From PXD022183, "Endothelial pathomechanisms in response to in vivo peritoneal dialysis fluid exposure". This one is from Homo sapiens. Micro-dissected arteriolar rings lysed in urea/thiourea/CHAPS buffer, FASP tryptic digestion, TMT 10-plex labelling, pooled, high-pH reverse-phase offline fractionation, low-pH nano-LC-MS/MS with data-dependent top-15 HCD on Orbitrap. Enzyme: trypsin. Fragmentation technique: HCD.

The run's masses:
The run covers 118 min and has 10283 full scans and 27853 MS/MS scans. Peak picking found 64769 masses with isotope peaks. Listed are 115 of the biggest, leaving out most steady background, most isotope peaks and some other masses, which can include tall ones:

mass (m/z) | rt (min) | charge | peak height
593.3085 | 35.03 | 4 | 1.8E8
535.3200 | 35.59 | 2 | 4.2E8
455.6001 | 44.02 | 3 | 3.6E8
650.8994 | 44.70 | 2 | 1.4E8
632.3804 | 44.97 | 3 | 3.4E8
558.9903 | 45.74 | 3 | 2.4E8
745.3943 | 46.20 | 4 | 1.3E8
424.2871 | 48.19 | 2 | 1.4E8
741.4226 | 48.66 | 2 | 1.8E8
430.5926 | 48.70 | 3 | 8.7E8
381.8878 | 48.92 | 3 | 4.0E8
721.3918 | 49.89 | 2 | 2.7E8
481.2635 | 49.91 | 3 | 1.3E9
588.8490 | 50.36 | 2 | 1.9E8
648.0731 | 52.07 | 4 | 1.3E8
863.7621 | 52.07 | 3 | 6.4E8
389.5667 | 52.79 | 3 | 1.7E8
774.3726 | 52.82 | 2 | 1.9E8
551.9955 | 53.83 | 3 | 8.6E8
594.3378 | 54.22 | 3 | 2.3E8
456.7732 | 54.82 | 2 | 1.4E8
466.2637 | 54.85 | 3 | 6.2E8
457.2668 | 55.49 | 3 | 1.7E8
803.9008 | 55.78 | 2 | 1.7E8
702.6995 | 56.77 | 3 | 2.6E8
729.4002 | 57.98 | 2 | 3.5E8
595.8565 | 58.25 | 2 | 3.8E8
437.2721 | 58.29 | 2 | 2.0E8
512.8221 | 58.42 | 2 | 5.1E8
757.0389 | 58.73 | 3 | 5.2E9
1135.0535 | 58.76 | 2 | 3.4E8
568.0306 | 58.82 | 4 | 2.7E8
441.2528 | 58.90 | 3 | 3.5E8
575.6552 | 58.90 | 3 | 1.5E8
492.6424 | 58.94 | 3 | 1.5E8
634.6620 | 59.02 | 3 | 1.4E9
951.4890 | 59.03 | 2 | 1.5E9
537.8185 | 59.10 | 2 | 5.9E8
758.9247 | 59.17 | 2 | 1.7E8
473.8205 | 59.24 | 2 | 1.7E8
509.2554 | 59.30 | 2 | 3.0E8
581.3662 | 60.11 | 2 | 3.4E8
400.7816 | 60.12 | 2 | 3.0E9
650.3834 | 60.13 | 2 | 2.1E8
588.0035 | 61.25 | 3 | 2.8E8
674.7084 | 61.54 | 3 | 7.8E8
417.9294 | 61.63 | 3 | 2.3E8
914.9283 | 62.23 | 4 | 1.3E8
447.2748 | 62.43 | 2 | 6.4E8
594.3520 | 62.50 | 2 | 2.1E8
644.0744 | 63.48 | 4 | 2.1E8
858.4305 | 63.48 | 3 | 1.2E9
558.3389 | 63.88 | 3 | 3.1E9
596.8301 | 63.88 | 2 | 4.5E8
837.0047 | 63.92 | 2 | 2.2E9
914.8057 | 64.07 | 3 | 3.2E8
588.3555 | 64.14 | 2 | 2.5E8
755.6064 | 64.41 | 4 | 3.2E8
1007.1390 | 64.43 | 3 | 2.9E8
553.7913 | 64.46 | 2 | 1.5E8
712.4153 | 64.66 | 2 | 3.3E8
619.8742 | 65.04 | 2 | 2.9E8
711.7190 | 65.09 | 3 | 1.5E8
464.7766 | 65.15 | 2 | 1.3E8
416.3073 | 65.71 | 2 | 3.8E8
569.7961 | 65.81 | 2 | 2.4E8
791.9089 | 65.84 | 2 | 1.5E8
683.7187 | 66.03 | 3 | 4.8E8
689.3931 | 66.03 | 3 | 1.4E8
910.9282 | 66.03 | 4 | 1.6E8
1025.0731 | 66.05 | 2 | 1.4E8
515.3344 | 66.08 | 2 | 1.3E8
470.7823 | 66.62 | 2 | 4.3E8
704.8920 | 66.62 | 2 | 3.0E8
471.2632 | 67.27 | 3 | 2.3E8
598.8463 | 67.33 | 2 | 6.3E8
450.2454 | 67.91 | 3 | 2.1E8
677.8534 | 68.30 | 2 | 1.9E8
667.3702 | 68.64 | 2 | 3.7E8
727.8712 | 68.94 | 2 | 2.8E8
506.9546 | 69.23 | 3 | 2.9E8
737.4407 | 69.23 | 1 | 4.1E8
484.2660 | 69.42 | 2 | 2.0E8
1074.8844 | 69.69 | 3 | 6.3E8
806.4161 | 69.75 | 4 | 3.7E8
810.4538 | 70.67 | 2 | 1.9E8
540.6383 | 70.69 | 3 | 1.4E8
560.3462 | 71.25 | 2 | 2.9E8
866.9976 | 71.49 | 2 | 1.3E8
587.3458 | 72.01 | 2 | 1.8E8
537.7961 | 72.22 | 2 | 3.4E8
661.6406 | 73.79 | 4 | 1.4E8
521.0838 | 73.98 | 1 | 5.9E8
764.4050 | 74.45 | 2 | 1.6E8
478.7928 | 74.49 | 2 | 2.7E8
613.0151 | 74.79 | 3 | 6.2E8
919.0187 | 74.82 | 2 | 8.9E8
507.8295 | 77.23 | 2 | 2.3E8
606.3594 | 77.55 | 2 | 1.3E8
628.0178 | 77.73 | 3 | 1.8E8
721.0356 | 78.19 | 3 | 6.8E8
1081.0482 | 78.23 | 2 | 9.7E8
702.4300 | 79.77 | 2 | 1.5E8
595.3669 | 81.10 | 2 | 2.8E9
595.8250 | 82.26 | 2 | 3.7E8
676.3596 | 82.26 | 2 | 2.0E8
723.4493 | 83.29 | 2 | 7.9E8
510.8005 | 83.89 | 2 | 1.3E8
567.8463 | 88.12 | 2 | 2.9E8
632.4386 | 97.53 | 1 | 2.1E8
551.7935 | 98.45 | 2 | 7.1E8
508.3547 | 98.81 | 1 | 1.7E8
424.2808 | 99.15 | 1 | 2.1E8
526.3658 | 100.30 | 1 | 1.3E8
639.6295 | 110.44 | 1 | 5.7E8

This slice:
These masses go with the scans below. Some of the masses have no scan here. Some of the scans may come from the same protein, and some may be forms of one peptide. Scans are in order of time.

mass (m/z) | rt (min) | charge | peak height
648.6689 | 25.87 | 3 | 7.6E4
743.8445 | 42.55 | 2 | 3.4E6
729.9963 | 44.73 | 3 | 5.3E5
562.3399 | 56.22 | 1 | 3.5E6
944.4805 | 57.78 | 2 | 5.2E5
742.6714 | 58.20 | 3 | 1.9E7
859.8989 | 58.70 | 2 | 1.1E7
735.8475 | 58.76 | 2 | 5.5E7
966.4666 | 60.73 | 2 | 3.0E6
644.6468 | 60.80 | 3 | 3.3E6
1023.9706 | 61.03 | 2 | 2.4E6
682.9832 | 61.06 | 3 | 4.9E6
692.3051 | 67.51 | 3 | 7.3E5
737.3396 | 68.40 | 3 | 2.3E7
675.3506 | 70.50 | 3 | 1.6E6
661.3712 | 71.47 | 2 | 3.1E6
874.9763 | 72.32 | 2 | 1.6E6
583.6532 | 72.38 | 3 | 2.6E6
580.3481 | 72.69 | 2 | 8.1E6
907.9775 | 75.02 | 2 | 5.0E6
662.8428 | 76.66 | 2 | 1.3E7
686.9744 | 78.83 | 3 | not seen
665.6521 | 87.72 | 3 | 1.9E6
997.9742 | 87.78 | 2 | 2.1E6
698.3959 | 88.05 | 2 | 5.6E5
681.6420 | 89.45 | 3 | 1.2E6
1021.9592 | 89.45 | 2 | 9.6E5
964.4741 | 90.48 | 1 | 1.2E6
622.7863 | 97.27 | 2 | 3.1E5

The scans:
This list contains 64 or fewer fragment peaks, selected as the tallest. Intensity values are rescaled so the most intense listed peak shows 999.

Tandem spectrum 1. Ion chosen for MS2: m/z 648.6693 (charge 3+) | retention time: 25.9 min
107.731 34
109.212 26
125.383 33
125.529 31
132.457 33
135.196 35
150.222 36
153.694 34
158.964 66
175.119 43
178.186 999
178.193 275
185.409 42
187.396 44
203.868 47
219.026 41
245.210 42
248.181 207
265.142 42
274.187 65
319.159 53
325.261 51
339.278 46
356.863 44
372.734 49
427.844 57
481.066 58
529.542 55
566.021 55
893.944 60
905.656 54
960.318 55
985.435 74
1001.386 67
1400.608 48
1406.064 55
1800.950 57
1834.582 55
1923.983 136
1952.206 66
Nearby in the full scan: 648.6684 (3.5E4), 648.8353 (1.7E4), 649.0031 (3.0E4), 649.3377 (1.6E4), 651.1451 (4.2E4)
Peaks accounted for: no assignments
Best match: unknown

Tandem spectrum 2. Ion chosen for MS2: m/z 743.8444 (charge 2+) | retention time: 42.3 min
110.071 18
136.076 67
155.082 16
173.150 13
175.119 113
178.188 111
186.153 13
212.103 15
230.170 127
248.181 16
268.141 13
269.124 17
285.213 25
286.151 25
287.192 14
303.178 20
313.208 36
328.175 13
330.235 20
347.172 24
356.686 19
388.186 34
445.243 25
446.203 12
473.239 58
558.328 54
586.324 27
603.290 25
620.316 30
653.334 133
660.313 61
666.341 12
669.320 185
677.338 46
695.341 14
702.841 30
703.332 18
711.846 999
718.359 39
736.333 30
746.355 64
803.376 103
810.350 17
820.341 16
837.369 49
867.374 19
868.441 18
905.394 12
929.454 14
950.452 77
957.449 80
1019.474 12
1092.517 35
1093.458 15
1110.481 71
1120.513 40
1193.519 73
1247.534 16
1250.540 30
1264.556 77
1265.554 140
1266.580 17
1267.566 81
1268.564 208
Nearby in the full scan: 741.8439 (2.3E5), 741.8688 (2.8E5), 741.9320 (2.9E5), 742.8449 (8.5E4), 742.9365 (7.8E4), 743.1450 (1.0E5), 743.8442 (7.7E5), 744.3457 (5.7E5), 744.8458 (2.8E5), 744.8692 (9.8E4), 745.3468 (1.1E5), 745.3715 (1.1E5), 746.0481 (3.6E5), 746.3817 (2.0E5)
Peaks accounted for:
  711.846 parent-CH4SO²⁺
  230.170 tag ion
  175.119 y1
  803.376 b5-CH4SO
  957.449 b7-CH4SO
  950.452 y8
  1110.481 y9
  136.076 imm(Y)
  746.355 b4-CH4SO
  660.313 y6-NH3
  473.239 b2-CH4SO
  837.369 y7
  677.338 y6
  1120.513 b8-CH4SO
  620.316 y5
  586.324 b3-CH4SO
  286.151 y2-NH3
  603.290 y5-NH3
  303.178 y2
  867.374 b5
  810.350 b4
  820.341 y7-NH3
  1093.458 y9-NH3
Best match: [TMT6plex]-M[Oxidation]C[Carbamidomethyl]IC[Carbamidomethyl]GPGYQR
Estimated probability: 99%
Protein: Fibrillin-1 (FBN1, P35555)

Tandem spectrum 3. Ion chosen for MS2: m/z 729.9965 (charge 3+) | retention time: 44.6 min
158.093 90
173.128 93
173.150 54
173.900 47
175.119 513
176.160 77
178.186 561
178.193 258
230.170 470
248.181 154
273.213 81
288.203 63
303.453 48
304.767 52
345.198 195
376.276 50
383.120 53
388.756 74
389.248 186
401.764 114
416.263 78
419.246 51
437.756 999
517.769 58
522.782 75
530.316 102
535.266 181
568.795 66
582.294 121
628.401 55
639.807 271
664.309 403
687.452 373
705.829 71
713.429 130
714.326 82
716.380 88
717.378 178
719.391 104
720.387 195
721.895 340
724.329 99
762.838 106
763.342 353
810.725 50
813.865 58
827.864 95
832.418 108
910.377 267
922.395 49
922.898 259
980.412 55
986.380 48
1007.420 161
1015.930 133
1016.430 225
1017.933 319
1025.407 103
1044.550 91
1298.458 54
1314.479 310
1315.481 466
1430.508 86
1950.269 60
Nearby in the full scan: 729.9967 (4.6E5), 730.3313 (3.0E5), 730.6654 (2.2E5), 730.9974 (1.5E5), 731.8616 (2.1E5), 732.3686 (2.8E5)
Peaks accounted for:
  437.756 b4²⁺
  175.119 y1
  230.170 tag ion
  1315.481 y10 iso1
  664.309 y5
  1314.479 y10
  639.807 b7²⁺
  910.377 y7
  345.198 b1
  535.266 y4
  582.294 b6²⁺
  762.838 b9²⁺
  1025.407 y8
  530.316 int GK[TMT6plex]N[Deamidated]
  158.093 y1-NH3
  288.203 y2
  517.769 b5²⁺
  922.395 y13²⁺
Best match: [TMT6plex]-DGK[TMT6plex]N[Deamidated]C[Carbamidomethyl]EDMDEC[Carbamidomethyl]SIR
Estimated probability: 98%
Protein: Fibrillin-1 (FBN1, P35555)

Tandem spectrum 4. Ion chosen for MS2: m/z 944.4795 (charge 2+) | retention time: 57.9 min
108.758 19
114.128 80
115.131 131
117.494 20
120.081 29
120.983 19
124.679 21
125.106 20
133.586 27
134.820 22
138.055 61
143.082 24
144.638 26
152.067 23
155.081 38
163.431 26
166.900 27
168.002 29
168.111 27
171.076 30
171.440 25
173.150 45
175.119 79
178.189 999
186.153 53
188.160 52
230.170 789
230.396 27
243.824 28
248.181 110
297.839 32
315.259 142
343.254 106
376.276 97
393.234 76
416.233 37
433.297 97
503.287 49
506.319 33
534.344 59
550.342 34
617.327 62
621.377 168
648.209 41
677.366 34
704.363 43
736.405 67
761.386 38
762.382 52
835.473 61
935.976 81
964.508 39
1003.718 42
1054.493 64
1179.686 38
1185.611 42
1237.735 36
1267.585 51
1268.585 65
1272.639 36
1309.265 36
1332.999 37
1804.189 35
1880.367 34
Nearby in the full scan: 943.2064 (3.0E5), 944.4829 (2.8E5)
Peaks accounted for:
  230.170 tag ion
  621.377 y4
  315.259 a1
  343.254 b1
  433.297 y2
  376.276 y1
  736.405 y5
  1268.585 b9 iso1
  617.327 b3
  835.473 y6
  534.344 y3
  1267.585 b9
  503.287 b2
  704.363 b4
  964.508 y7
  761.386 b5
Best match: [TMT6plex]-IC[Carbamidomethyl]NSGYEVDSTGK[TMT6plex]
Estimated probability: 99%
Protein: Fibrillin-1 (FBN1, P35555)

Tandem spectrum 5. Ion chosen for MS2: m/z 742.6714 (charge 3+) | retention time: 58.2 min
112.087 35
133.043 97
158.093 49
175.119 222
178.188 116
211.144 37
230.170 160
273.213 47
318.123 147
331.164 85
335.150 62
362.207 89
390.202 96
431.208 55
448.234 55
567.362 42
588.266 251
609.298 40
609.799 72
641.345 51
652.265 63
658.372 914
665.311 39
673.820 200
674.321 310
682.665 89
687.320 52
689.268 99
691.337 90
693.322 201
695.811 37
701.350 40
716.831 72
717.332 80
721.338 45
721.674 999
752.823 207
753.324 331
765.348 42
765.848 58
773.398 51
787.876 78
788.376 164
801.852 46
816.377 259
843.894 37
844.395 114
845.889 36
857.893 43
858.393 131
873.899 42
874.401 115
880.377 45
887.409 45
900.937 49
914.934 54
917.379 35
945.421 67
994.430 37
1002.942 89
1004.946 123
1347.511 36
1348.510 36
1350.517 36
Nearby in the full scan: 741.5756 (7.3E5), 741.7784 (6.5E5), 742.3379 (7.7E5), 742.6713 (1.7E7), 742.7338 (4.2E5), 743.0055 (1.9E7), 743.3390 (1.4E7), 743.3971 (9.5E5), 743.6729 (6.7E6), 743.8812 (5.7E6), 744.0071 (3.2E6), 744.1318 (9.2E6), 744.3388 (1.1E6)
Peaks accounted for:
  658.372 y5
  674.321 y10²⁺ iso1
  816.377 b5-CH4SO
  588.266 b3-CH4SO
  175.119 y1
  673.820 y10²⁺
  230.170 tag ion
  318.123 y2-NH3
  133.043 imm(C(cam))
  390.202 b1
  362.207 a1
  787.876 y12²⁺
  945.421 b6-CH4SO
  652.265 b3
  335.150 y2
  448.234 y3
  431.208 y3-NH3
  641.345 y5-NH3
  773.398 y6
  158.093 y1-NH3
  880.377 b5
  721.338 parent-CH4SO³⁺
  765.348 b4
  609.298 y9²⁺
  701.350 b4-CH4SO
  665.311 y10-NH3²⁺
  112.087 imm(R-NH3)
Best match: [TMT6plex]-C[Carbamidomethyl]M[Oxidation]DIDEC[Carbamidomethyl]QRDPLLC[Carbamidomethyl]R
Estimated probability: 99%
Protein: Fibrillin-1 (FBN1, P35555)

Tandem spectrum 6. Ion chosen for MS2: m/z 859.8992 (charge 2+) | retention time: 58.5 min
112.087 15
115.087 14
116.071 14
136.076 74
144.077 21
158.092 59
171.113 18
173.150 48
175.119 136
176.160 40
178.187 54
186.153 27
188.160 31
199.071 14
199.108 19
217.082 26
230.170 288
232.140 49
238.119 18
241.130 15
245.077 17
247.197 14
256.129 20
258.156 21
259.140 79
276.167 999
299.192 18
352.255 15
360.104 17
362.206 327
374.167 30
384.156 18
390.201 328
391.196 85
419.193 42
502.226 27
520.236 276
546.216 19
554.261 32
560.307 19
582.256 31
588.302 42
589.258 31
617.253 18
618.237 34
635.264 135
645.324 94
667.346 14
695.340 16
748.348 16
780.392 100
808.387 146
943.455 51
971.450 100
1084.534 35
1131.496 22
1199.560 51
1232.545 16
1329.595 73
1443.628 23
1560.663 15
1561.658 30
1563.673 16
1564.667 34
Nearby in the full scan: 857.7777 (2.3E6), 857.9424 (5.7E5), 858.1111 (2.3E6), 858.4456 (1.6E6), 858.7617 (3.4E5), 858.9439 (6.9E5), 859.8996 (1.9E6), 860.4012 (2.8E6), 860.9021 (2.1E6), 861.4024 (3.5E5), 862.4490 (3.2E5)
Peaks accounted for:
  276.167 y2
  390.201 b1
  362.206 a1
  230.170 tag ion
  520.236 y4
  808.387 b5
  175.119 y1
  635.264 y5
  780.392 a5
  971.450 b6
  645.324 b4
  391.196 y3
  259.140 y2-NH3
  136.076 imm(Y)
  1329.595 y11
  158.092 y1-NH3
  1199.560 b8
  943.455 a6
  588.302 b3
  419.193 int PTGY
  1084.534 b7
  618.237 y5-NH3
  582.256 int PTGYY
  374.167 y3-NH3
  502.226 y4-H2O
  217.082 int DT
  1443.628 b10
  1131.496 y9
  258.156 y2-H2O
  256.129 int PTG
  560.307 a3
  199.108 int PT
  384.156 int GYY
  171.113 int PT-CO
  238.119 int PTG-H2O
  617.253 y5-H2O
  360.104 int N[Deamidated]ED
  245.077 int N[Deamidated]E
  1232.545 y10
  748.348 y6
  695.340 int PTGYYL
  112.087 imm(R-NH3)
  199.071 int DT-H2O
Best match: [TMT6plex]-C[Carbamidomethyl]PTGYYLN[Deamidated]EDTR
Estimated probability: 99%
Protein: Fibrillin-1 (FBN1, P35555)

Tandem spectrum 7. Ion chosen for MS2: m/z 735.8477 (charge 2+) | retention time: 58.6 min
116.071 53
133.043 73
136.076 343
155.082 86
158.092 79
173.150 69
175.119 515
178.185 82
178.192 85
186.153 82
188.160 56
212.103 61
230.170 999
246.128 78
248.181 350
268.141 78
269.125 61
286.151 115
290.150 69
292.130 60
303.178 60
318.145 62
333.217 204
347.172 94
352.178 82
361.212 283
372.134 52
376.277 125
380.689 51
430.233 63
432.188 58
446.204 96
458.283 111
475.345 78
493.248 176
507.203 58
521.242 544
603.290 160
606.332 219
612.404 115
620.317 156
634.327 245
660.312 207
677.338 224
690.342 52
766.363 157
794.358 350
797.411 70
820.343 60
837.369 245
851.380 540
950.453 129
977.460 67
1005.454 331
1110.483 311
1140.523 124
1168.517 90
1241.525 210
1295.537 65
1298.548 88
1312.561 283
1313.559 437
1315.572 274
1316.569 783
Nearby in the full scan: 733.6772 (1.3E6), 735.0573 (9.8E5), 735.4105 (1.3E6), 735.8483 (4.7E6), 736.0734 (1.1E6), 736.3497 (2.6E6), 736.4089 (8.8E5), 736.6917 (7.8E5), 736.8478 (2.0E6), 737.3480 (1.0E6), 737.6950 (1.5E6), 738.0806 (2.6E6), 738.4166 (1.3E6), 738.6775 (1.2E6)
Against scan 2, the neutral mass is about 15.99 Da lighter. Recurring here: scan 2's y1, y2, y5, y6, y7, y8 and y9. Moved by the same mass: scan 2's b4 to 794.358, b5 to 851.380.
Peaks accounted for:
  230.170 tag ion
  521.242 b2
  851.380 b5
  175.119 y1
  794.358 b4
  136.076 imm(Y)
  1005.454 b7
  1110.483 y9
  361.212 b1
  837.369 y7
  634.327 b3
  677.338 y6
  606.332 a3
  660.312 y6-NH3
  333.217 a1
  493.248 a2
  603.290 y5-NH3
  766.363 a4
  620.317 y5
  950.453 y8
  1140.523 a8
  286.151 y2-NH3
  446.204 int PGYQ
  1168.517 b8
  155.082 int GP
  158.092 y1-NH3
  133.043 imm(C(cam))
  977.460 a7
  318.145 int PGY
  212.103 int GPG
  292.130 int YQ
  303.178 y2
  820.343 y7-NH3
  372.134 int C[Carbamidomethyl]GPG
Best match: [TMT6plex]-MC[Carbamidomethyl]IC[Carbamidomethyl]GPGYQR
Estimated probability: 99%
Protein: Fibrillin-1 (FBN1, P35555)

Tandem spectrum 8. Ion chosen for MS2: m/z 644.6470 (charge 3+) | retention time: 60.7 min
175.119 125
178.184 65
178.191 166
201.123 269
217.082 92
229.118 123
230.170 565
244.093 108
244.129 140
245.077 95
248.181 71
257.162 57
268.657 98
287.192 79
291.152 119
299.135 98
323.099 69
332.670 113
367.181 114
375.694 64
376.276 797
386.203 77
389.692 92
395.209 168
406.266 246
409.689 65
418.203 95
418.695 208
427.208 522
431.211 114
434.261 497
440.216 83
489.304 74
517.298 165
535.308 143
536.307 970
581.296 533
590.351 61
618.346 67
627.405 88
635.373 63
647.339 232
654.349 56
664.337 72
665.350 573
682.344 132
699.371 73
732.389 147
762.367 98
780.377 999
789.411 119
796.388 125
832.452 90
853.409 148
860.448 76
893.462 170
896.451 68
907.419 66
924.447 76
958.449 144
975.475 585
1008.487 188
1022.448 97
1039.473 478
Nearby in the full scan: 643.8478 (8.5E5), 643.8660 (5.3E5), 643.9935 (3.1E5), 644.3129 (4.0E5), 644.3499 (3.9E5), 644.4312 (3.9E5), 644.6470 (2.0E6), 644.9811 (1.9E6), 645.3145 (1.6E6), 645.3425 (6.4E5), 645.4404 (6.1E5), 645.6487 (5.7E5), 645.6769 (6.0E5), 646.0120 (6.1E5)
Peaks accounted for:
  780.377 y4
  536.307 y2
  376.276 y1
  975.475 b8-CH4SO
  665.350 y3
  230.170 tag ion
  581.296 b3
  434.261 b2
  1039.473 b8
  201.123 int DI-CO
  406.266 a2
  647.339 y3-H2O
  1008.487 y6
  893.462 y5
  517.298 b3-CH4SO
  853.409 b6
  732.389 b5-CH4SO
  682.344 b4
  796.388 b5
  229.118 int DI
  789.411 b6-CH4SO
  244.093 int GAD
  268.657 y2²⁺
  762.367 y4-H2O
  1022.448 b8-NH3
  245.077 int DE
  217.082 int DE-CO
  287.192 b1
  860.448 b7-CH4SO
  924.447 b7
  664.337 b4-H2O
  896.451 a7
  618.346 b4-CH4SO
  907.419 b7-NH3
  654.349 a4
Best match: [TMT6plex]-GFM[Oxidation]TNGADIDEC[Carbamidomethyl]K[TMT6plex]
Estimated probability: 99%
Protein: Fibrillin-1 (FBN1, P35555)

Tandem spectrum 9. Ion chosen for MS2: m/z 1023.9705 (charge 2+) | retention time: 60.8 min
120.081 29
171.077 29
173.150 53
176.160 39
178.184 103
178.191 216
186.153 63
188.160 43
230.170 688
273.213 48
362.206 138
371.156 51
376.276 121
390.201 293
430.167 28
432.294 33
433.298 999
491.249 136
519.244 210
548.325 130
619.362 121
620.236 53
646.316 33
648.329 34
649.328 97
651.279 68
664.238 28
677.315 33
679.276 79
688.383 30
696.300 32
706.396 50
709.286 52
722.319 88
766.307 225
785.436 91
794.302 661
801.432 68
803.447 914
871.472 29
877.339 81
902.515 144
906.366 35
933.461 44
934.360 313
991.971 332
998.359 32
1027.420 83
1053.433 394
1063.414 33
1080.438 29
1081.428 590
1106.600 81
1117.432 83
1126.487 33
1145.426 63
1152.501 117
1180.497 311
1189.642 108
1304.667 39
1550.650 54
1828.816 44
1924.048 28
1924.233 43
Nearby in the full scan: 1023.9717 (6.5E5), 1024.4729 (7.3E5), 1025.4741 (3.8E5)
Peaks accounted for:
  433.298 y2
  803.447 y6
  230.170 tag ion
  794.302 b4
  1081.428 b7-CH4SO
  991.971 parent-CH4SO²⁺
  934.360 b6-CH4SO
  1180.497 b8-CH4SO
  390.201 b1
  766.307 a4
  519.244 b2
  902.515 y7
  362.206 a1
  491.249 a2
  548.325 y3
  619.362 y4
  376.276 y1
  1189.642 y10-CH4SO
  785.436 y6-H2O
  1117.432 a7
  1106.600 y9
  877.339 b5-CH4SO
  679.276 b3
  651.279 a3
  1145.426 b7
  1550.650 b12-CH4SO
  371.156 int PSAD
  706.396 y5
  1304.667 y11-CH4SO
  998.359 b6
  688.383 y5-H2O
  120.081 imm(F)
Best match: [TMT6plex]-C[Carbamidomethyl]EC[Carbamidomethyl]DM[Oxidation]GFVPSADGK[TMT6plex]
Estimated probability: 99%
Protein: Fibrillin-1 (FBN1, P35555)

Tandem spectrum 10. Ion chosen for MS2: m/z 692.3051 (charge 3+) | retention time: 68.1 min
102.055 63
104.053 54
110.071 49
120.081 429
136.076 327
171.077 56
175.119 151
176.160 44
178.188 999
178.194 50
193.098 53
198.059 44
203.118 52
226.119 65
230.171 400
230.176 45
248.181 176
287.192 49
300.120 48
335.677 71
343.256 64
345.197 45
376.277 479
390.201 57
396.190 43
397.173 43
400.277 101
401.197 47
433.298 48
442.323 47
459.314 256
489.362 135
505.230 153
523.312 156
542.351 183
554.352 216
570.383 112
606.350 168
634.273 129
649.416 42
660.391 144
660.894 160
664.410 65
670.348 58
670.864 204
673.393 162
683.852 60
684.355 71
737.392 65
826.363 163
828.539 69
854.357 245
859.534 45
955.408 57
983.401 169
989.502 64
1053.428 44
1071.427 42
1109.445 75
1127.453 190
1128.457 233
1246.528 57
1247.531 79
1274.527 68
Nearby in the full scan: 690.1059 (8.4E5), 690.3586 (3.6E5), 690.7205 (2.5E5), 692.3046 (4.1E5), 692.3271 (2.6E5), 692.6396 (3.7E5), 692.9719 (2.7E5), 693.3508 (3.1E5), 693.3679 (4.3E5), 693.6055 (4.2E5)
Peaks accounted for:
  376.277 y1
  120.081 imm(F)
  230.171 tag ion
  136.076 imm(Y)
  459.314 y2-CH4SO
  854.357 b5
  1128.457 b8 iso1
  1127.453 b8
  983.401 b6
  606.350 y3-CH4SO
  826.363 a5
  523.312 y2
  505.230 b2
  634.273 b3
  1247.531 a9 iso1
  1109.445 b8-H2O
  335.677 y3²⁺
  1274.527 b9
  737.392 y4-CH4SO
  102.055 imm(E)
  670.348 y3
  1246.528 a9
  390.201 b1
  955.408 a6
  104.053 imm(M)
  401.197 y4²⁺
Best match: [TMT6plex]-C[Carbamidomethyl]DEGYESGFMM[Oxidation]M[Oxidation]K[TMT6plex]
Estimated probability: 98%
Protein: Fibrillin-1 (FBN1, P35555)

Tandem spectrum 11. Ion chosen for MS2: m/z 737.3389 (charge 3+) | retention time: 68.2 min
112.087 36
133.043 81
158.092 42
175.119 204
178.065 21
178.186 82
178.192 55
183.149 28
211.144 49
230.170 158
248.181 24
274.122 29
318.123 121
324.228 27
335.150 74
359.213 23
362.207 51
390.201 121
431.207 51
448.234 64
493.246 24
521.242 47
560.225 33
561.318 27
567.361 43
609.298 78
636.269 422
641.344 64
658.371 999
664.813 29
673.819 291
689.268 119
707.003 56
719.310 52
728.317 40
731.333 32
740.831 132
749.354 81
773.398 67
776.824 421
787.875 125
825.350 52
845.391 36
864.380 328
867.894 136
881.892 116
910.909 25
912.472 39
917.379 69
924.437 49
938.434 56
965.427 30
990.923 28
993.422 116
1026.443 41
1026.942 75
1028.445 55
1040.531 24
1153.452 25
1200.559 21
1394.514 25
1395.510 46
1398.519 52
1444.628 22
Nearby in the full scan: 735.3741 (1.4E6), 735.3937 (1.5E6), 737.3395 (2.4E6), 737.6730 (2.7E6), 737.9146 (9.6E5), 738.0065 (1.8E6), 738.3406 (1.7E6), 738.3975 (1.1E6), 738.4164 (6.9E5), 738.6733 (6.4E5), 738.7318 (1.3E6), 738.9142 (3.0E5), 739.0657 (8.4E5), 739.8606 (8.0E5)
Compared with scan 5, this peptide measures about 16.00 Da lighter. Shared peaks include that scan's y1, y2, y3, y5, y6, y9²⁺, y10²⁺ and y12²⁺. Shifted by that mass: that scan's b3 to 636.269, b4 to 749.354, b5 to 864.380.
Peaks accounted for:
  658.371 y5
  636.269 b3
  776.824 b10²⁺
  864.380 b5
  673.819 y10²⁺
  175.119 y1
  230.170 tag ion
  787.875 y12²⁺
  318.123 y2-NH3
  390.201 b1
  993.422 b6
  881.892 b12²⁺
  133.043 imm(C(cam))
  749.354 b4
  609.298 y9²⁺
  335.150 y2
  773.398 y6
  641.344 y5-NH3
  448.234 y3
  938.434 b13²⁺
  825.350 b11²⁺
  719.310 b9²⁺
  362.207 a1
  431.207 y3-NH3
  211.144 int PL
  521.242 b2
  158.092 y1-NH3
  912.472 y7-NH3
  845.391 y13²⁺
  112.087 imm(R-NH3)
  560.225 int C[Carbamidomethyl]QRD
  731.333 y11²⁺
  965.427 a6
  274.122 int LC[Carbamidomethyl]
  664.813 y10-H2O²⁺
  183.149 int PL-CO
  324.228 int PLL
  561.318 y4
  910.909 y14²⁺
  1153.452 b7
  493.246 a2
  1040.531 y8-NH3
  1444.628 y11-NH3
  1200.559 y9-NH3
Best match: [TMT6plex]-C[Carbamidomethyl]MDIDEC[Carbamidomethyl]QRDPLLC[Carbamidomethyl]R
Estimated probability: 99%
Protein: Fibrillin-1 (FBN1, P35555)

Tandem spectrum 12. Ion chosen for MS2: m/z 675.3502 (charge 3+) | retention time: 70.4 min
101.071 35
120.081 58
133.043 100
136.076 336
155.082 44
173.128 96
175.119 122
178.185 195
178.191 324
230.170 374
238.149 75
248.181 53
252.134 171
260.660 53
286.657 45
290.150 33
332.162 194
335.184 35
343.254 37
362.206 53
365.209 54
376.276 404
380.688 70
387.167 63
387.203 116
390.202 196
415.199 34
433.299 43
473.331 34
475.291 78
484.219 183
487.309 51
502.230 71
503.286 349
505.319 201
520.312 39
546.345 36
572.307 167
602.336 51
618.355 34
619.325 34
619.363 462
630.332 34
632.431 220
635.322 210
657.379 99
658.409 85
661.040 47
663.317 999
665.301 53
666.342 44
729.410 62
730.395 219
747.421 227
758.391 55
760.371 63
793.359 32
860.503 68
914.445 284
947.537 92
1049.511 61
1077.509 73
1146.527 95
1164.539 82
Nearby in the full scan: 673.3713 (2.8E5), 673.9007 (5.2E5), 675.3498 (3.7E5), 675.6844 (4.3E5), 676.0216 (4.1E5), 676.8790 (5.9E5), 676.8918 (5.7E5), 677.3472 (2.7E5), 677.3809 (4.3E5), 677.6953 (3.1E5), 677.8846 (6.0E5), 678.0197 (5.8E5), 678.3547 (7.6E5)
Peaks accounted for:
  663.317 b3
  619.363 y3
  376.276 y1
  230.170 tag ion
  503.286 b2
  136.076 imm(Y)
  914.445 b6
  747.421 y4
  730.395 y4-NH3
  635.322 a3
  505.319 y2
  390.202 b1
  252.134 int PPG
  133.043 imm(C(cam))
  1146.527 b8-H2O
  947.537 y6
  1164.539 b8
  475.291 a2
  1077.509 b7
  502.230 int PPGYS
  860.503 y5
  760.371 b4
  729.410 y4-H2O
  1049.511 a7
  365.209 y4-H2O²⁺
  362.206 a1
  487.309 y2-H2O
  602.336 y3-NH3
  155.082 int PG
  101.071 imm(Q)
  415.199 int PPGY
Best match: [TMT6plex]-C[Carbamidomethyl]IC[Carbamidomethyl]PPGYSLQNEK[TMT6plex]
Estimated probability: 99%
Protein: Fibrillin-1 (FBN1, P35555)

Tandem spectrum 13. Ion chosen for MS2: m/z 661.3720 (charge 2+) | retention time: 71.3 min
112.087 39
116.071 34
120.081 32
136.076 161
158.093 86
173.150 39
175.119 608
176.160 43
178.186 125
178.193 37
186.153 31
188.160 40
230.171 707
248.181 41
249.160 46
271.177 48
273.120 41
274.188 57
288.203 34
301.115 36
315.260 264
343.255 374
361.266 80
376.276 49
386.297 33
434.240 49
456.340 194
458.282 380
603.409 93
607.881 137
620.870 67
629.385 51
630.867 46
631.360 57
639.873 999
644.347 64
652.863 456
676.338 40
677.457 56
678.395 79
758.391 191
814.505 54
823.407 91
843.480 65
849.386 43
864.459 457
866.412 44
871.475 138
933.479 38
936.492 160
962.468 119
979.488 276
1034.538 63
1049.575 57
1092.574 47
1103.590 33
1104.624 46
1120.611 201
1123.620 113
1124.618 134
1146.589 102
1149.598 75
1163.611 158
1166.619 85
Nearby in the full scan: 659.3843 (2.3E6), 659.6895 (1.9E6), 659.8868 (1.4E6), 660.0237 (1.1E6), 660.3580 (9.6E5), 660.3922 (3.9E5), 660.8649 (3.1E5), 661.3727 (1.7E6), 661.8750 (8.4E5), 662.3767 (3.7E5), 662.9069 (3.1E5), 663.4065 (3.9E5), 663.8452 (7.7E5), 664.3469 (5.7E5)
Peaks accounted for:
  230.171 tag ion
  175.119 y1
  864.459 y7
  652.863 parent-NH3²⁺
  458.282 b2
  343.255 b1
  979.488 y8
  315.260 a1
  758.391 b5
  136.076 imm(Y)
  871.475 b6
  962.468 y8-NH3
  158.093 y1-NH3
  678.395 y5
  843.480 a6
  644.347 b4
  1034.538 b7
  434.240 y3-NH3
  271.177 y2-NH3
  112.087 imm(R-NH3)
  301.115 int GEN
  288.203 y2
Best match: [TMT6plex]-LDGENIYIR
Estimated probability: 99%
Protein: Protein 4.1 (EPB41, P11171)

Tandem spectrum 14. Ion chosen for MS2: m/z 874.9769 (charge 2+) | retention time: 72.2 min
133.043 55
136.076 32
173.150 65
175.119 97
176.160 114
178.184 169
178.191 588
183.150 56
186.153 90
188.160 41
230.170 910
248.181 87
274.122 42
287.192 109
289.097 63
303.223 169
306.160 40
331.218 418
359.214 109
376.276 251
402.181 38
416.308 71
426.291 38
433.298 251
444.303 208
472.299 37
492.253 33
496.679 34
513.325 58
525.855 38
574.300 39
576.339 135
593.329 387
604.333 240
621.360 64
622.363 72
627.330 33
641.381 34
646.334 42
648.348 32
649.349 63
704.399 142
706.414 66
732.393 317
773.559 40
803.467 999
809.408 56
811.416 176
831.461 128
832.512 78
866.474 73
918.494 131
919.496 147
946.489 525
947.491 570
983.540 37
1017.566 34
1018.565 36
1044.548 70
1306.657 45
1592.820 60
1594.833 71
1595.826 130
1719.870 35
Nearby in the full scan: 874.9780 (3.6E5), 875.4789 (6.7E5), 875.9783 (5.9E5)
Peaks accounted for:
  803.467 y5
  230.170 tag ion
  947.491 b6 iso1
  946.489 b6
  331.218 b1
  593.329 y3
  732.393 b4
  376.276 y1
  433.298 y2
  604.333 b3
  444.303 b2
  303.223 a1
  919.496 y6 iso1
  704.399 a4
  576.339 a3
  918.494 y6
  831.461 b5
  416.308 a2
  706.414 y4
  289.097 int C[Carbamidomethyl]Q
  133.043 imm(C(cam))
  274.122 int LC[Carbamidomethyl]
  426.291 b2-H2O
  402.181 int LC[Carbamidomethyl]Q
  1018.565 y7 iso1
  1017.566 y7
Best match: [TMT6plex]-TLC[Carbamidomethyl]QVDPIC[Carbamidomethyl]GK[TMT6plex]
Estimated probability: 99%
Protein: Fibrillin-1 (FBN1, P35555)

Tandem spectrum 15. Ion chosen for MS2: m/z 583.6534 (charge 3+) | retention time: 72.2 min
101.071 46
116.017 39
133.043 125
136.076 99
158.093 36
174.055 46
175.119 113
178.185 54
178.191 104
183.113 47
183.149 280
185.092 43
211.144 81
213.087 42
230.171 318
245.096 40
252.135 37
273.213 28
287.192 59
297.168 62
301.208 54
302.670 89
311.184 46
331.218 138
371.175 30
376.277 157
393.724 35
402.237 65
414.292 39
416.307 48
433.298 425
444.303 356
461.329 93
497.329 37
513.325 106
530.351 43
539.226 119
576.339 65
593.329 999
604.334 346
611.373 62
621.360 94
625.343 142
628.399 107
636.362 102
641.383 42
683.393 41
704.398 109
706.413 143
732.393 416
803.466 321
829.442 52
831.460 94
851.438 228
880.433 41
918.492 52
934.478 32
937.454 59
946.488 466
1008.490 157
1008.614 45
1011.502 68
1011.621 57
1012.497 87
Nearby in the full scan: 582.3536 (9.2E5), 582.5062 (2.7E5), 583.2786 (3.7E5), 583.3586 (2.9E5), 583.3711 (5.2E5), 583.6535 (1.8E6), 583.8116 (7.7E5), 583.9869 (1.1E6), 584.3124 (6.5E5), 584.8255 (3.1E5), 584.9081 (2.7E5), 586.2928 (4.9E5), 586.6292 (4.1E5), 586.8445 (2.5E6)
Same neutral mass as scan 14, in a different charge state and at about the same time. Shared peaks include scan 14's b5, b6, y1, y2, y3, y4, y5 and y6.
Peaks accounted for:
  593.329 y3
  946.488 b6
  433.298 y2
  732.393 b4
  444.303 b2
  604.334 b3
  803.466 y5
  230.171 tag ion
  183.149 int PI-CO
  376.277 y1
  706.413 y4
  331.218 b1
  133.043 imm(C(cam))
  704.398 a4
  831.460 b5
  211.144 int PI
  576.339 a3
  402.237 y5²⁺
  297.168 y3²⁺
  918.492 y6
  416.307 a2
  101.071 imm(Q)
  185.092 int DP-CO
  213.087 int DP
  393.724 y5-NH3²⁺
  371.175 int PIC[Carbamidomethyl]
Best match: [TMT6plex]-TLC[Carbamidomethyl]QVDPIC[Carbamidomethyl]GK[TMT6plex]
Estimated probability: 99%
Protein: Fibrillin-1 (FBN1, P35555)

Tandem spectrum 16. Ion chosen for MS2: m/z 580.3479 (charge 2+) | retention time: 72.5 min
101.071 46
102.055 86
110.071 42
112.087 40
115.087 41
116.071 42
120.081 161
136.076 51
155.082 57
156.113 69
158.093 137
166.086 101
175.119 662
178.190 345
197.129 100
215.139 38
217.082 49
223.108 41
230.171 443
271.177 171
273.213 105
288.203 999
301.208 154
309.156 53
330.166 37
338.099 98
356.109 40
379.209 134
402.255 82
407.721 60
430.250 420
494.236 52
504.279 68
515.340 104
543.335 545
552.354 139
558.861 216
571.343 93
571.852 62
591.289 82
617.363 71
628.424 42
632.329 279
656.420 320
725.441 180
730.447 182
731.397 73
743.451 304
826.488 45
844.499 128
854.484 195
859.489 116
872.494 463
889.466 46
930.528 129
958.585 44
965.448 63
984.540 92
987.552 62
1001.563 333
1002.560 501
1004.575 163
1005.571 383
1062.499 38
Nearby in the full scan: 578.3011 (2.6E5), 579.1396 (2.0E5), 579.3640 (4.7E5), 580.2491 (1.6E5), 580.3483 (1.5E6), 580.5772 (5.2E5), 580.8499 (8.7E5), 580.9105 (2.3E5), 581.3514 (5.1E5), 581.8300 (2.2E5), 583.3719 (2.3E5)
Peaks accounted for:
  288.203 y2
  175.119 y1
  543.335 b3
  872.494 b6
  230.171 tag ion
  430.250 b2
  656.420 b4
  743.451 b5
  854.484 b6-H2O
  730.447 y6
  725.441 b5-H2O
  271.177 y2-NH3
  301.208 b1
  158.093 y1-NH3
  844.499 a6
  859.489 y7
  273.213 a1
  515.340 a3
  571.343 parent-H2O²⁺
  102.055 imm(E)
  402.255 a2
  617.363 y5
  504.279 y4
  217.082 int SE
  628.424 a4
  112.087 imm(R-NH3)
  330.166 int ISE
Best match: [TMT6plex]-AEIISEIR
Estimated probability: 99%
Protein: 2'-5'-oligoadenylate synthase 3 (OAS3, Q9Y6K5)

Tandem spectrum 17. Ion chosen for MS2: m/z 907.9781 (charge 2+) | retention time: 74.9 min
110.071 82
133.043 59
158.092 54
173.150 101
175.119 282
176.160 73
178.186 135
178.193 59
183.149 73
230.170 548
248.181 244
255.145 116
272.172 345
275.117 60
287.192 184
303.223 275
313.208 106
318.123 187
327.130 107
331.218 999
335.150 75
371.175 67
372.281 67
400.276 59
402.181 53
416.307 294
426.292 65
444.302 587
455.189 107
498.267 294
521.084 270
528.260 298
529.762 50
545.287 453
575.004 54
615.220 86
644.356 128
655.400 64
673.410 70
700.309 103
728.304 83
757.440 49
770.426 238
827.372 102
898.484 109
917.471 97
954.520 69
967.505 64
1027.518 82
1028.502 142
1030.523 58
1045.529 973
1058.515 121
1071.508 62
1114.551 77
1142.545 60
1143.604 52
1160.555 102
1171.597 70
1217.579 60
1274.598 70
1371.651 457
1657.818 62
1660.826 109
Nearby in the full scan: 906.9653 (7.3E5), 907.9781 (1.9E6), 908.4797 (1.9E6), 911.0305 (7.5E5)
Peaks accounted for:
  331.218 b1
  1045.529 y8
  444.302 b2
  230.170 tag ion
  1371.651 y12
  545.287 y4
  528.260 y4-NH3
  416.307 a2
  175.119 y1
  303.223 a1
  770.426 b6
  318.123 y2-NH3
  1028.502 y8-NH3
  644.356 y5
  1058.515 b8
  898.484 b7
  327.130 int PGGN[Deamidated]
  455.189 int PGGN[Deamidated]Q
  1160.555 y9
  917.471 y7
  615.220 int PGGN[Deamidated]QC[Carbamidomethyl]
  335.150 y2
  1274.598 y11
  1171.597 b9
  371.175 int PIC[Carbamidomethyl]
  426.292 b2-H2O
  655.400 b5
  1217.579 y10
  133.043 imm(C(cam))
  1030.523 a8
  158.092 y1-NH3
  402.181 int QC[Carbamidomethyl]I
  1143.604 a9
  757.440 y6
Best match: [TMT6plex]-TLPGGN[Deamidated]QC[Carbamidomethyl]IVPIC[Carbamidomethyl]R
Estimated probability: 99%
Protein: Fibrillin-1 (FBN1, P35555) (or a close relative)

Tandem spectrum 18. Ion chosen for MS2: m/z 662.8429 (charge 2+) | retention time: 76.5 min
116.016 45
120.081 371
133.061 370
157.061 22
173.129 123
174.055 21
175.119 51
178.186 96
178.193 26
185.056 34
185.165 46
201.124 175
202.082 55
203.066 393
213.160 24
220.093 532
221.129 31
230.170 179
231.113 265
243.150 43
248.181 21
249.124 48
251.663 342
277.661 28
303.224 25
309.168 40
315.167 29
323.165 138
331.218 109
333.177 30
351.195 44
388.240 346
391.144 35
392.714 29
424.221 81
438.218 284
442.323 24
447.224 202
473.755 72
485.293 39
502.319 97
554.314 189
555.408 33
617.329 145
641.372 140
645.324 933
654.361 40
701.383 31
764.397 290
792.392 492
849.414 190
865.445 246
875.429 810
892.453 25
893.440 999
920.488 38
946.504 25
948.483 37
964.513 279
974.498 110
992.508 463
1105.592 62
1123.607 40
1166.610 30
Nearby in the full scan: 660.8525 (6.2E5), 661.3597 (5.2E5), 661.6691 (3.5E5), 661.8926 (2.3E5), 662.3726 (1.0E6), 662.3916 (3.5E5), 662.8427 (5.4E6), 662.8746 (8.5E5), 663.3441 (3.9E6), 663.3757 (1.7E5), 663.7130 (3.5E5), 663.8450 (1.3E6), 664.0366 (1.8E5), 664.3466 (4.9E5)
Peaks accounted for:
  893.440 b6
  645.324 b4
  875.429 b6-H2O
  220.093 y2
  792.392 b5
  992.508 b7
  203.066 y2-NH3
  120.081 imm(F)
  133.061 y1
  388.240 b2
  764.397 a5
  964.513 a7
  231.113 int FT-H2O
  865.445 a6
  230.170 tag ion
  201.124 int TV
  617.329 a4
  173.129 int TV-CO
  974.498 b7-H2O
  331.218 b1
  1105.592 b8
  202.082 y2-H2O
  249.124 int FT
  185.165 int VI-CO
  485.293 b3
  221.129 int FT-CO
  333.177 y3
  315.167 y3-H2O
  303.224 a1
  213.160 int VI
Best match: [TMT6plex]-TGPC[Carbamidomethyl]FTVISN
Estimated probability: 99%
Protein: Fibrillin-1 (FBN1, P35555)

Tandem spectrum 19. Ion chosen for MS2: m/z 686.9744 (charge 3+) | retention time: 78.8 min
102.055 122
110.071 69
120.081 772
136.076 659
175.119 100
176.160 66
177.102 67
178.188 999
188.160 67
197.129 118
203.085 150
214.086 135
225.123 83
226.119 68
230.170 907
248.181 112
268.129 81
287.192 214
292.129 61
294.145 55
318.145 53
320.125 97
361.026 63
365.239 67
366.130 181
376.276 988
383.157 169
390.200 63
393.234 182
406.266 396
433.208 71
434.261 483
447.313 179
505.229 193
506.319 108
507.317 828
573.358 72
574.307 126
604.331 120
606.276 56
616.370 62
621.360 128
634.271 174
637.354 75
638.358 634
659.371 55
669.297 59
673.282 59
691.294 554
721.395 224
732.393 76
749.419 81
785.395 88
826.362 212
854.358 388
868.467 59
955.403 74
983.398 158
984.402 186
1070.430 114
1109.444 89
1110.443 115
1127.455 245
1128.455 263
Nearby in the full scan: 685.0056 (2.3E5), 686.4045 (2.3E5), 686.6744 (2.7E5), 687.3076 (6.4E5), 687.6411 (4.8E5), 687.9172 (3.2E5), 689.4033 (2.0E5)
Against scan 10, the neutral mass is about 15.99 Da lighter. The peaks in common include scan 10's b1, b2, b3, b5, b6, b8 and y1. Shifted by that mass: that scan's y2 to 507.317.
Peaks accounted for:
  376.276 y1
  230.170 tag ion
  507.317 y2
  120.081 imm(F)
  136.076 imm(Y)
  638.358 y3
  691.294 b4
  854.358 b5
  1128.455 b8 iso1
  1127.455 b8
  721.395 y4-CH4SO
  826.362 y12-H2O²⁺
  505.229 b2
  984.402 b6 iso1
  634.271 b3
  983.398 b6
  102.055 imm(E)
  1110.443 b8-H2O iso1
  1070.430 b7
  1109.444 b8-H2O
  785.395 y4
  955.403 a6
  390.200 b1
  292.129 int SGF
  868.467 y5-CH4SO
  673.282 b4-H2O
  606.276 a3
Best match: [TMT6plex]-C[Carbamidomethyl]DEGYESGFM[Oxidation]MMK[TMT6plex]
Estimated probability: 98%
Protein: Fibrillin-1 (FBN1, P35555)

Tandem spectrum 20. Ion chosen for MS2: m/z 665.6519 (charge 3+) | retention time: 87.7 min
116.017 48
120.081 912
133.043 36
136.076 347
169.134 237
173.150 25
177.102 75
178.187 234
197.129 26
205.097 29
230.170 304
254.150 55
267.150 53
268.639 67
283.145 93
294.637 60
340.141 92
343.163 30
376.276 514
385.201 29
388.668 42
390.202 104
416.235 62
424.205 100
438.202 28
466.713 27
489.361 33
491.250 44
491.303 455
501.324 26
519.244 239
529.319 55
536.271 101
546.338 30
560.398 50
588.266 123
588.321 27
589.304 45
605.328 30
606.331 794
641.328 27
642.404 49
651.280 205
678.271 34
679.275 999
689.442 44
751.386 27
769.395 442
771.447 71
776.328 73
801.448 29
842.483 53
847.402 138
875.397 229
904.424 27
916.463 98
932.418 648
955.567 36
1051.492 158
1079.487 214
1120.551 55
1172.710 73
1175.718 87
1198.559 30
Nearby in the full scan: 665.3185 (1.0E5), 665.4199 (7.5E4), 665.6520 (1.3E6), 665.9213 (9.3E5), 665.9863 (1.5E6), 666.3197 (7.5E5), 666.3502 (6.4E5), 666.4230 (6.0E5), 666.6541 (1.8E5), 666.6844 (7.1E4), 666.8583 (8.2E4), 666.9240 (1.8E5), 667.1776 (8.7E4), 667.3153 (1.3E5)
Peaks accounted for:
  679.275 b3
  120.081 imm(F)
  606.331 y3
  932.418 b6
  376.276 y1
  491.303 y2
  769.395 y4
  136.076 imm(Y)
  230.170 tag ion
  519.244 b2
  169.134 int PV-CO
  875.397 b5
  1079.487 b7
  651.280 a3
  1051.492 a7
  847.402 a5
  390.202 b1
  916.463 y5
  177.102 int GF-CO
  776.328 b4
  1120.551 y7
  254.150 int PVG
  589.304 y3-NH3
  491.250 a2
  133.043 imm(C(cam))
  385.201 y4²⁺
  205.097 int GF
  588.321 y3-H2O
  904.424 a6
  751.386 y4-H2O
  197.129 int PV
Best match: [TMT6plex]-C[Carbamidomethyl]EC[Carbamidomethyl]PVGFFYN[Deamidated]DK[TMT6plex]
Estimated probability: 99%
Protein: Fibrillin-1 (FBN1, P35555)

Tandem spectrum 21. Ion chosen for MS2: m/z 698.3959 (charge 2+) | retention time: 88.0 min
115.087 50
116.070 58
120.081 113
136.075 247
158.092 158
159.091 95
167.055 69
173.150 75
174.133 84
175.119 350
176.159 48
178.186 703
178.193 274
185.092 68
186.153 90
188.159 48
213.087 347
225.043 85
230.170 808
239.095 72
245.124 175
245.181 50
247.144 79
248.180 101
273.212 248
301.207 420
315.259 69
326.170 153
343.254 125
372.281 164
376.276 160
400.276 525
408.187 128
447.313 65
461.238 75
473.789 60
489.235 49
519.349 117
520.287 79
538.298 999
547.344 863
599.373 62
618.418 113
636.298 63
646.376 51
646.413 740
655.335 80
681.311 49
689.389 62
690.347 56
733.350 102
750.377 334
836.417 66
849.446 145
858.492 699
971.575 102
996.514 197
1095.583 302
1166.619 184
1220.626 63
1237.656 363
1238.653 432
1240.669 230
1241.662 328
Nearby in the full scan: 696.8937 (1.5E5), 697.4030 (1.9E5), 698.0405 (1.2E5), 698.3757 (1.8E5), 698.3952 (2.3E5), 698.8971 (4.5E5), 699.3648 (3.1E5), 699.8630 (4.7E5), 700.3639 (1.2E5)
Peaks accounted for:
  538.298 y4
  547.344 b3
  230.170 tag ion
  646.413 b4
  858.492 b6
  400.276 b2
  301.207 b1
  175.119 y1
  213.087 int PD
  750.377 y6
  1095.583 y9
  273.212 a1
  136.075 imm(Y)
  996.514 y8
  245.124 y2-NH3
  372.281 a2
  158.092 y1-NH3
  326.170 int PDI
  849.446 y7
  408.187 y3-NH3
  519.349 a3
  120.081 imm(F)
  618.418 a4
  971.575 b7
  733.350 y6-NH3
  520.287 y4-H2O
  247.144 int VF
  185.092 int PD-CO
  636.298 y5-NH3
  689.389 parent-H2O²⁺
  489.235 int PDIY
Best match: [TMT6plex]-AVFVPDIYSR
Estimated probability: 99%
Protein: E3 UFM1-protein ligase 1 (UFL1, O94874)

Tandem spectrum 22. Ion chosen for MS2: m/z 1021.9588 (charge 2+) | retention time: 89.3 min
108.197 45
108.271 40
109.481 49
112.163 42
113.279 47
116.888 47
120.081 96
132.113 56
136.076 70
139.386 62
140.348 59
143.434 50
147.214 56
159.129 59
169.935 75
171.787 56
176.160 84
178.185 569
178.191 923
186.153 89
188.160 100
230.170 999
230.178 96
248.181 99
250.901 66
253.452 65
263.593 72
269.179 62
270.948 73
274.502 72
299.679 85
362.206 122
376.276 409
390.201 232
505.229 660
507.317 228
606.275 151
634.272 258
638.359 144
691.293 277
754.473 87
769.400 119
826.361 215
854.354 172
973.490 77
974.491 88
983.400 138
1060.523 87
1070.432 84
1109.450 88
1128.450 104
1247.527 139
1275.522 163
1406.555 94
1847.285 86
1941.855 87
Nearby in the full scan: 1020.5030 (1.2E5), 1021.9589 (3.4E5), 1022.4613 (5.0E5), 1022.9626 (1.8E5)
Compared with scan 19, the neutral mass is about 16.00 Da lighter. Shared peaks include that scan's b3, b4, b5, b6, b7, y1, y2 and y3. Moved by the same mass: that scan's y4 to 769.400.
Peaks accounted for:
  230.170 tag ion
  505.229 b2
  376.276 y1
  691.293 b4
  634.272 b3
  390.201 b1
  507.317 y2
  826.361 a5
  854.354 b5
  606.275 a3
  638.359 y3
  983.400 b6
  362.206 a1
  769.400 y4
  120.081 imm(F)
  974.491 y6 iso1
  1109.450 b8-H2O
  1060.523 y7
  1070.432 b7
  973.490 y6
  136.076 imm(Y)
Best match: [TMT6plex]-C[Carbamidomethyl]DEGYESGFMMMK[TMT6plex]
Estimated probability: 99%
Protein: Fibrillin-1 (FBN1, P35555)

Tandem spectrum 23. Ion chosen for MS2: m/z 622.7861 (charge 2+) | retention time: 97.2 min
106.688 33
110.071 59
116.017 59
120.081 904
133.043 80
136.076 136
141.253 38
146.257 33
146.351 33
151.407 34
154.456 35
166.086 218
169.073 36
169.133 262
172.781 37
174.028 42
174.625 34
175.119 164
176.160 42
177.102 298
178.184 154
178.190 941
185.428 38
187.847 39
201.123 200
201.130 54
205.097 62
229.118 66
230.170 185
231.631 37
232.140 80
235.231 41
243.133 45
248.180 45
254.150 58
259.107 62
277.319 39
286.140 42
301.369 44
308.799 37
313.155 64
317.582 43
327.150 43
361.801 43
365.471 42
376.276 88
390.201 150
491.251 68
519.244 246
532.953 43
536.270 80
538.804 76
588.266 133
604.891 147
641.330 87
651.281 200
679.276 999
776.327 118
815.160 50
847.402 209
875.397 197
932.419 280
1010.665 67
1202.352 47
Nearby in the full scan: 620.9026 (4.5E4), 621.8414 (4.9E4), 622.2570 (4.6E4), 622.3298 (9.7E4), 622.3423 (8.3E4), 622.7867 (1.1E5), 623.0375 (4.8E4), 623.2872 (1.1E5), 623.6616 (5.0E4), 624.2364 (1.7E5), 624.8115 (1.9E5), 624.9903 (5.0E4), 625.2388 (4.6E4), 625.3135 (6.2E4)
Compared with scan 20, the neutral mass is about 750.38 Da lighter. Shared peaks include scan 20's b1, b2, b3, b4, b5 and b6. Moved by the same mass: that scan's y5 to 166.086 (y1 here).
Peaks accounted for:
  679.276 b3
  120.081 imm(F)
  177.102 int GF-CO
  932.419 b6
  519.244 b2
  166.086 y1
  847.402 a5
  651.281 a3
  875.397 b5
  230.170 tag ion
  390.201 b1
  776.327 b4
  133.043 imm(C(cam))
  491.251 a2
  313.155 y2
  205.097 int GF
  254.150 int PVG
Best match: [TMT6plex]-C[Carbamidomethyl]EC[Carbamidomethyl]PVGFF
Estimated probability: 99%
Protein: Fibrillin-1 (FBN1, P35555)

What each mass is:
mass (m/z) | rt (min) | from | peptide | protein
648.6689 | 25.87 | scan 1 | unknown | -
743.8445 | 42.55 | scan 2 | [TMT6plex]-M[Oxidation]C[Carbamidomethyl]IC[Carbamidomethyl]GPGYQR | FBN1
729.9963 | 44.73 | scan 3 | [TMT6plex]-DGK[TMT6plex]N[Deamidated]C[Carbamidomethyl]EDMDEC[Carbamidomethyl]SIR | FBN1
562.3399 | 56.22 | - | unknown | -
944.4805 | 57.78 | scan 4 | [TMT6plex]-IC[Carbamidomethyl]NSGYEVDSTGK[TMT6plex] | FBN1
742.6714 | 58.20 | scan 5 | [TMT6plex]-C[Carbamidomethyl]M[Oxidation]DIDEC[Carbamidomethyl]QRDPLLC[Carbamidomethyl]R | FBN1
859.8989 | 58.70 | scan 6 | [TMT6plex]-C[Carbamidomethyl]PTGYYLN[Deamidated]EDTR | FBN1
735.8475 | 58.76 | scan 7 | [TMT6plex]-MC[Carbamidomethyl]IC[Carbamidomethyl]GPGYQR | FBN1
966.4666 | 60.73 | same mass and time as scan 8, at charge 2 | [TMT6plex]-GFM[Oxidation]TNGADIDEC[Carbamidomethyl]K[TMT6plex] | FBN1
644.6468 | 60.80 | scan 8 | [TMT6plex]-GFM[Oxidation]TNGADIDEC[Carbamidomethyl]K[TMT6plex] | FBN1
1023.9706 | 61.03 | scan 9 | [TMT6plex]-C[Carbamidomethyl]EC[Carbamidomethyl]DM[Oxidation]GFVPSADGK[TMT6plex] | FBN1
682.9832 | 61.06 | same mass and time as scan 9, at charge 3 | [TMT6plex]-C[Carbamidomethyl]EC[Carbamidomethyl]DM[Oxidation]GFVPSADGK[TMT6plex] | FBN1
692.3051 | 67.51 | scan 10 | [TMT6plex]-C[Carbamidomethyl]DEGYESGFMM[Oxidation]M[Oxidation]K[TMT6plex] | FBN1
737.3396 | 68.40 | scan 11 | [TMT6plex]-C[Carbamidomethyl]MDIDEC[Carbamidomethyl]QRDPLLC[Carbamidomethyl]R | FBN1
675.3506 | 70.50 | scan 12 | [TMT6plex]-C[Carbamidomethyl]IC[Carbamidomethyl]PPGYSLQNEK[TMT6plex] | FBN1
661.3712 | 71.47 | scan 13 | [TMT6plex]-LDGENIYIR | EPB41
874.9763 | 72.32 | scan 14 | [TMT6plex]-TLC[Carbamidomethyl]QVDPIC[Carbamidomethyl]GK[TMT6plex] | FBN1
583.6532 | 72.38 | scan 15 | [TMT6plex]-TLC[Carbamidomethyl]QVDPIC[Carbamidomethyl]GK[TMT6plex] | FBN1
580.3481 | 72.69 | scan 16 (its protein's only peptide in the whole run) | [TMT6plex]-AEIISEIR | OAS3 (rests on one peptide)
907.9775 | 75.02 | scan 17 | [TMT6plex]-TLPGGN[Deamidated]QC[Carbamidomethyl]IVPIC[Carbamidomethyl]R | FBN1 (or a close relative)
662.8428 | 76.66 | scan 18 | [TMT6plex]-TGPC[Carbamidomethyl]FTVISN | FBN1
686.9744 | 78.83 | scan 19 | [TMT6plex]-C[Carbamidomethyl]DEGYESGFM[Oxidation]MMK[TMT6plex] | FBN1
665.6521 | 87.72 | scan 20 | [TMT6plex]-C[Carbamidomethyl]EC[Carbamidomethyl]PVGFFYN[Deamidated]DK[TMT6plex] | FBN1
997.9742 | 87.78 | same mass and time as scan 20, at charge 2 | [TMT6plex]-C[Carbamidomethyl]EC[Carbamidomethyl]PVGFFYN[Deamidated]DK[TMT6plex] | FBN1
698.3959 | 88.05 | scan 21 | [TMT6plex]-AVFVPDIYSR | UFL1
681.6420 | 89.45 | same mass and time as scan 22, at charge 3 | [TMT6plex]-C[Carbamidomethyl]DEGYESGFMMMK[TMT6plex] | FBN1
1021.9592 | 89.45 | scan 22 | [TMT6plex]-C[Carbamidomethyl]DEGYESGFMMMK[TMT6plex] | FBN1
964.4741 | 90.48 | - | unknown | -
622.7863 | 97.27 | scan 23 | [TMT6plex]-C[Carbamidomethyl]EC[Carbamidomethyl]PVGFF | FBN1

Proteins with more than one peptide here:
- Scans 2, 3, 4, 5, 6, 7, 8, 9, 10, 11, 12, 14, 15, 17, 18, 19, 20, 22 and 23: 14 peptides of Fibrillin-1 (FBN1, P35555). These scans cover residues 73-86, 183-192, 566-579, 749-761, 888-898, 1097-1109, 1111-1125, 1429-1442, 1633-1644, 1791-1802, 1998-2010, 2273-2282 and 2395-2407 of its 2871 residues. 1 of the peptides could also come from a close relative.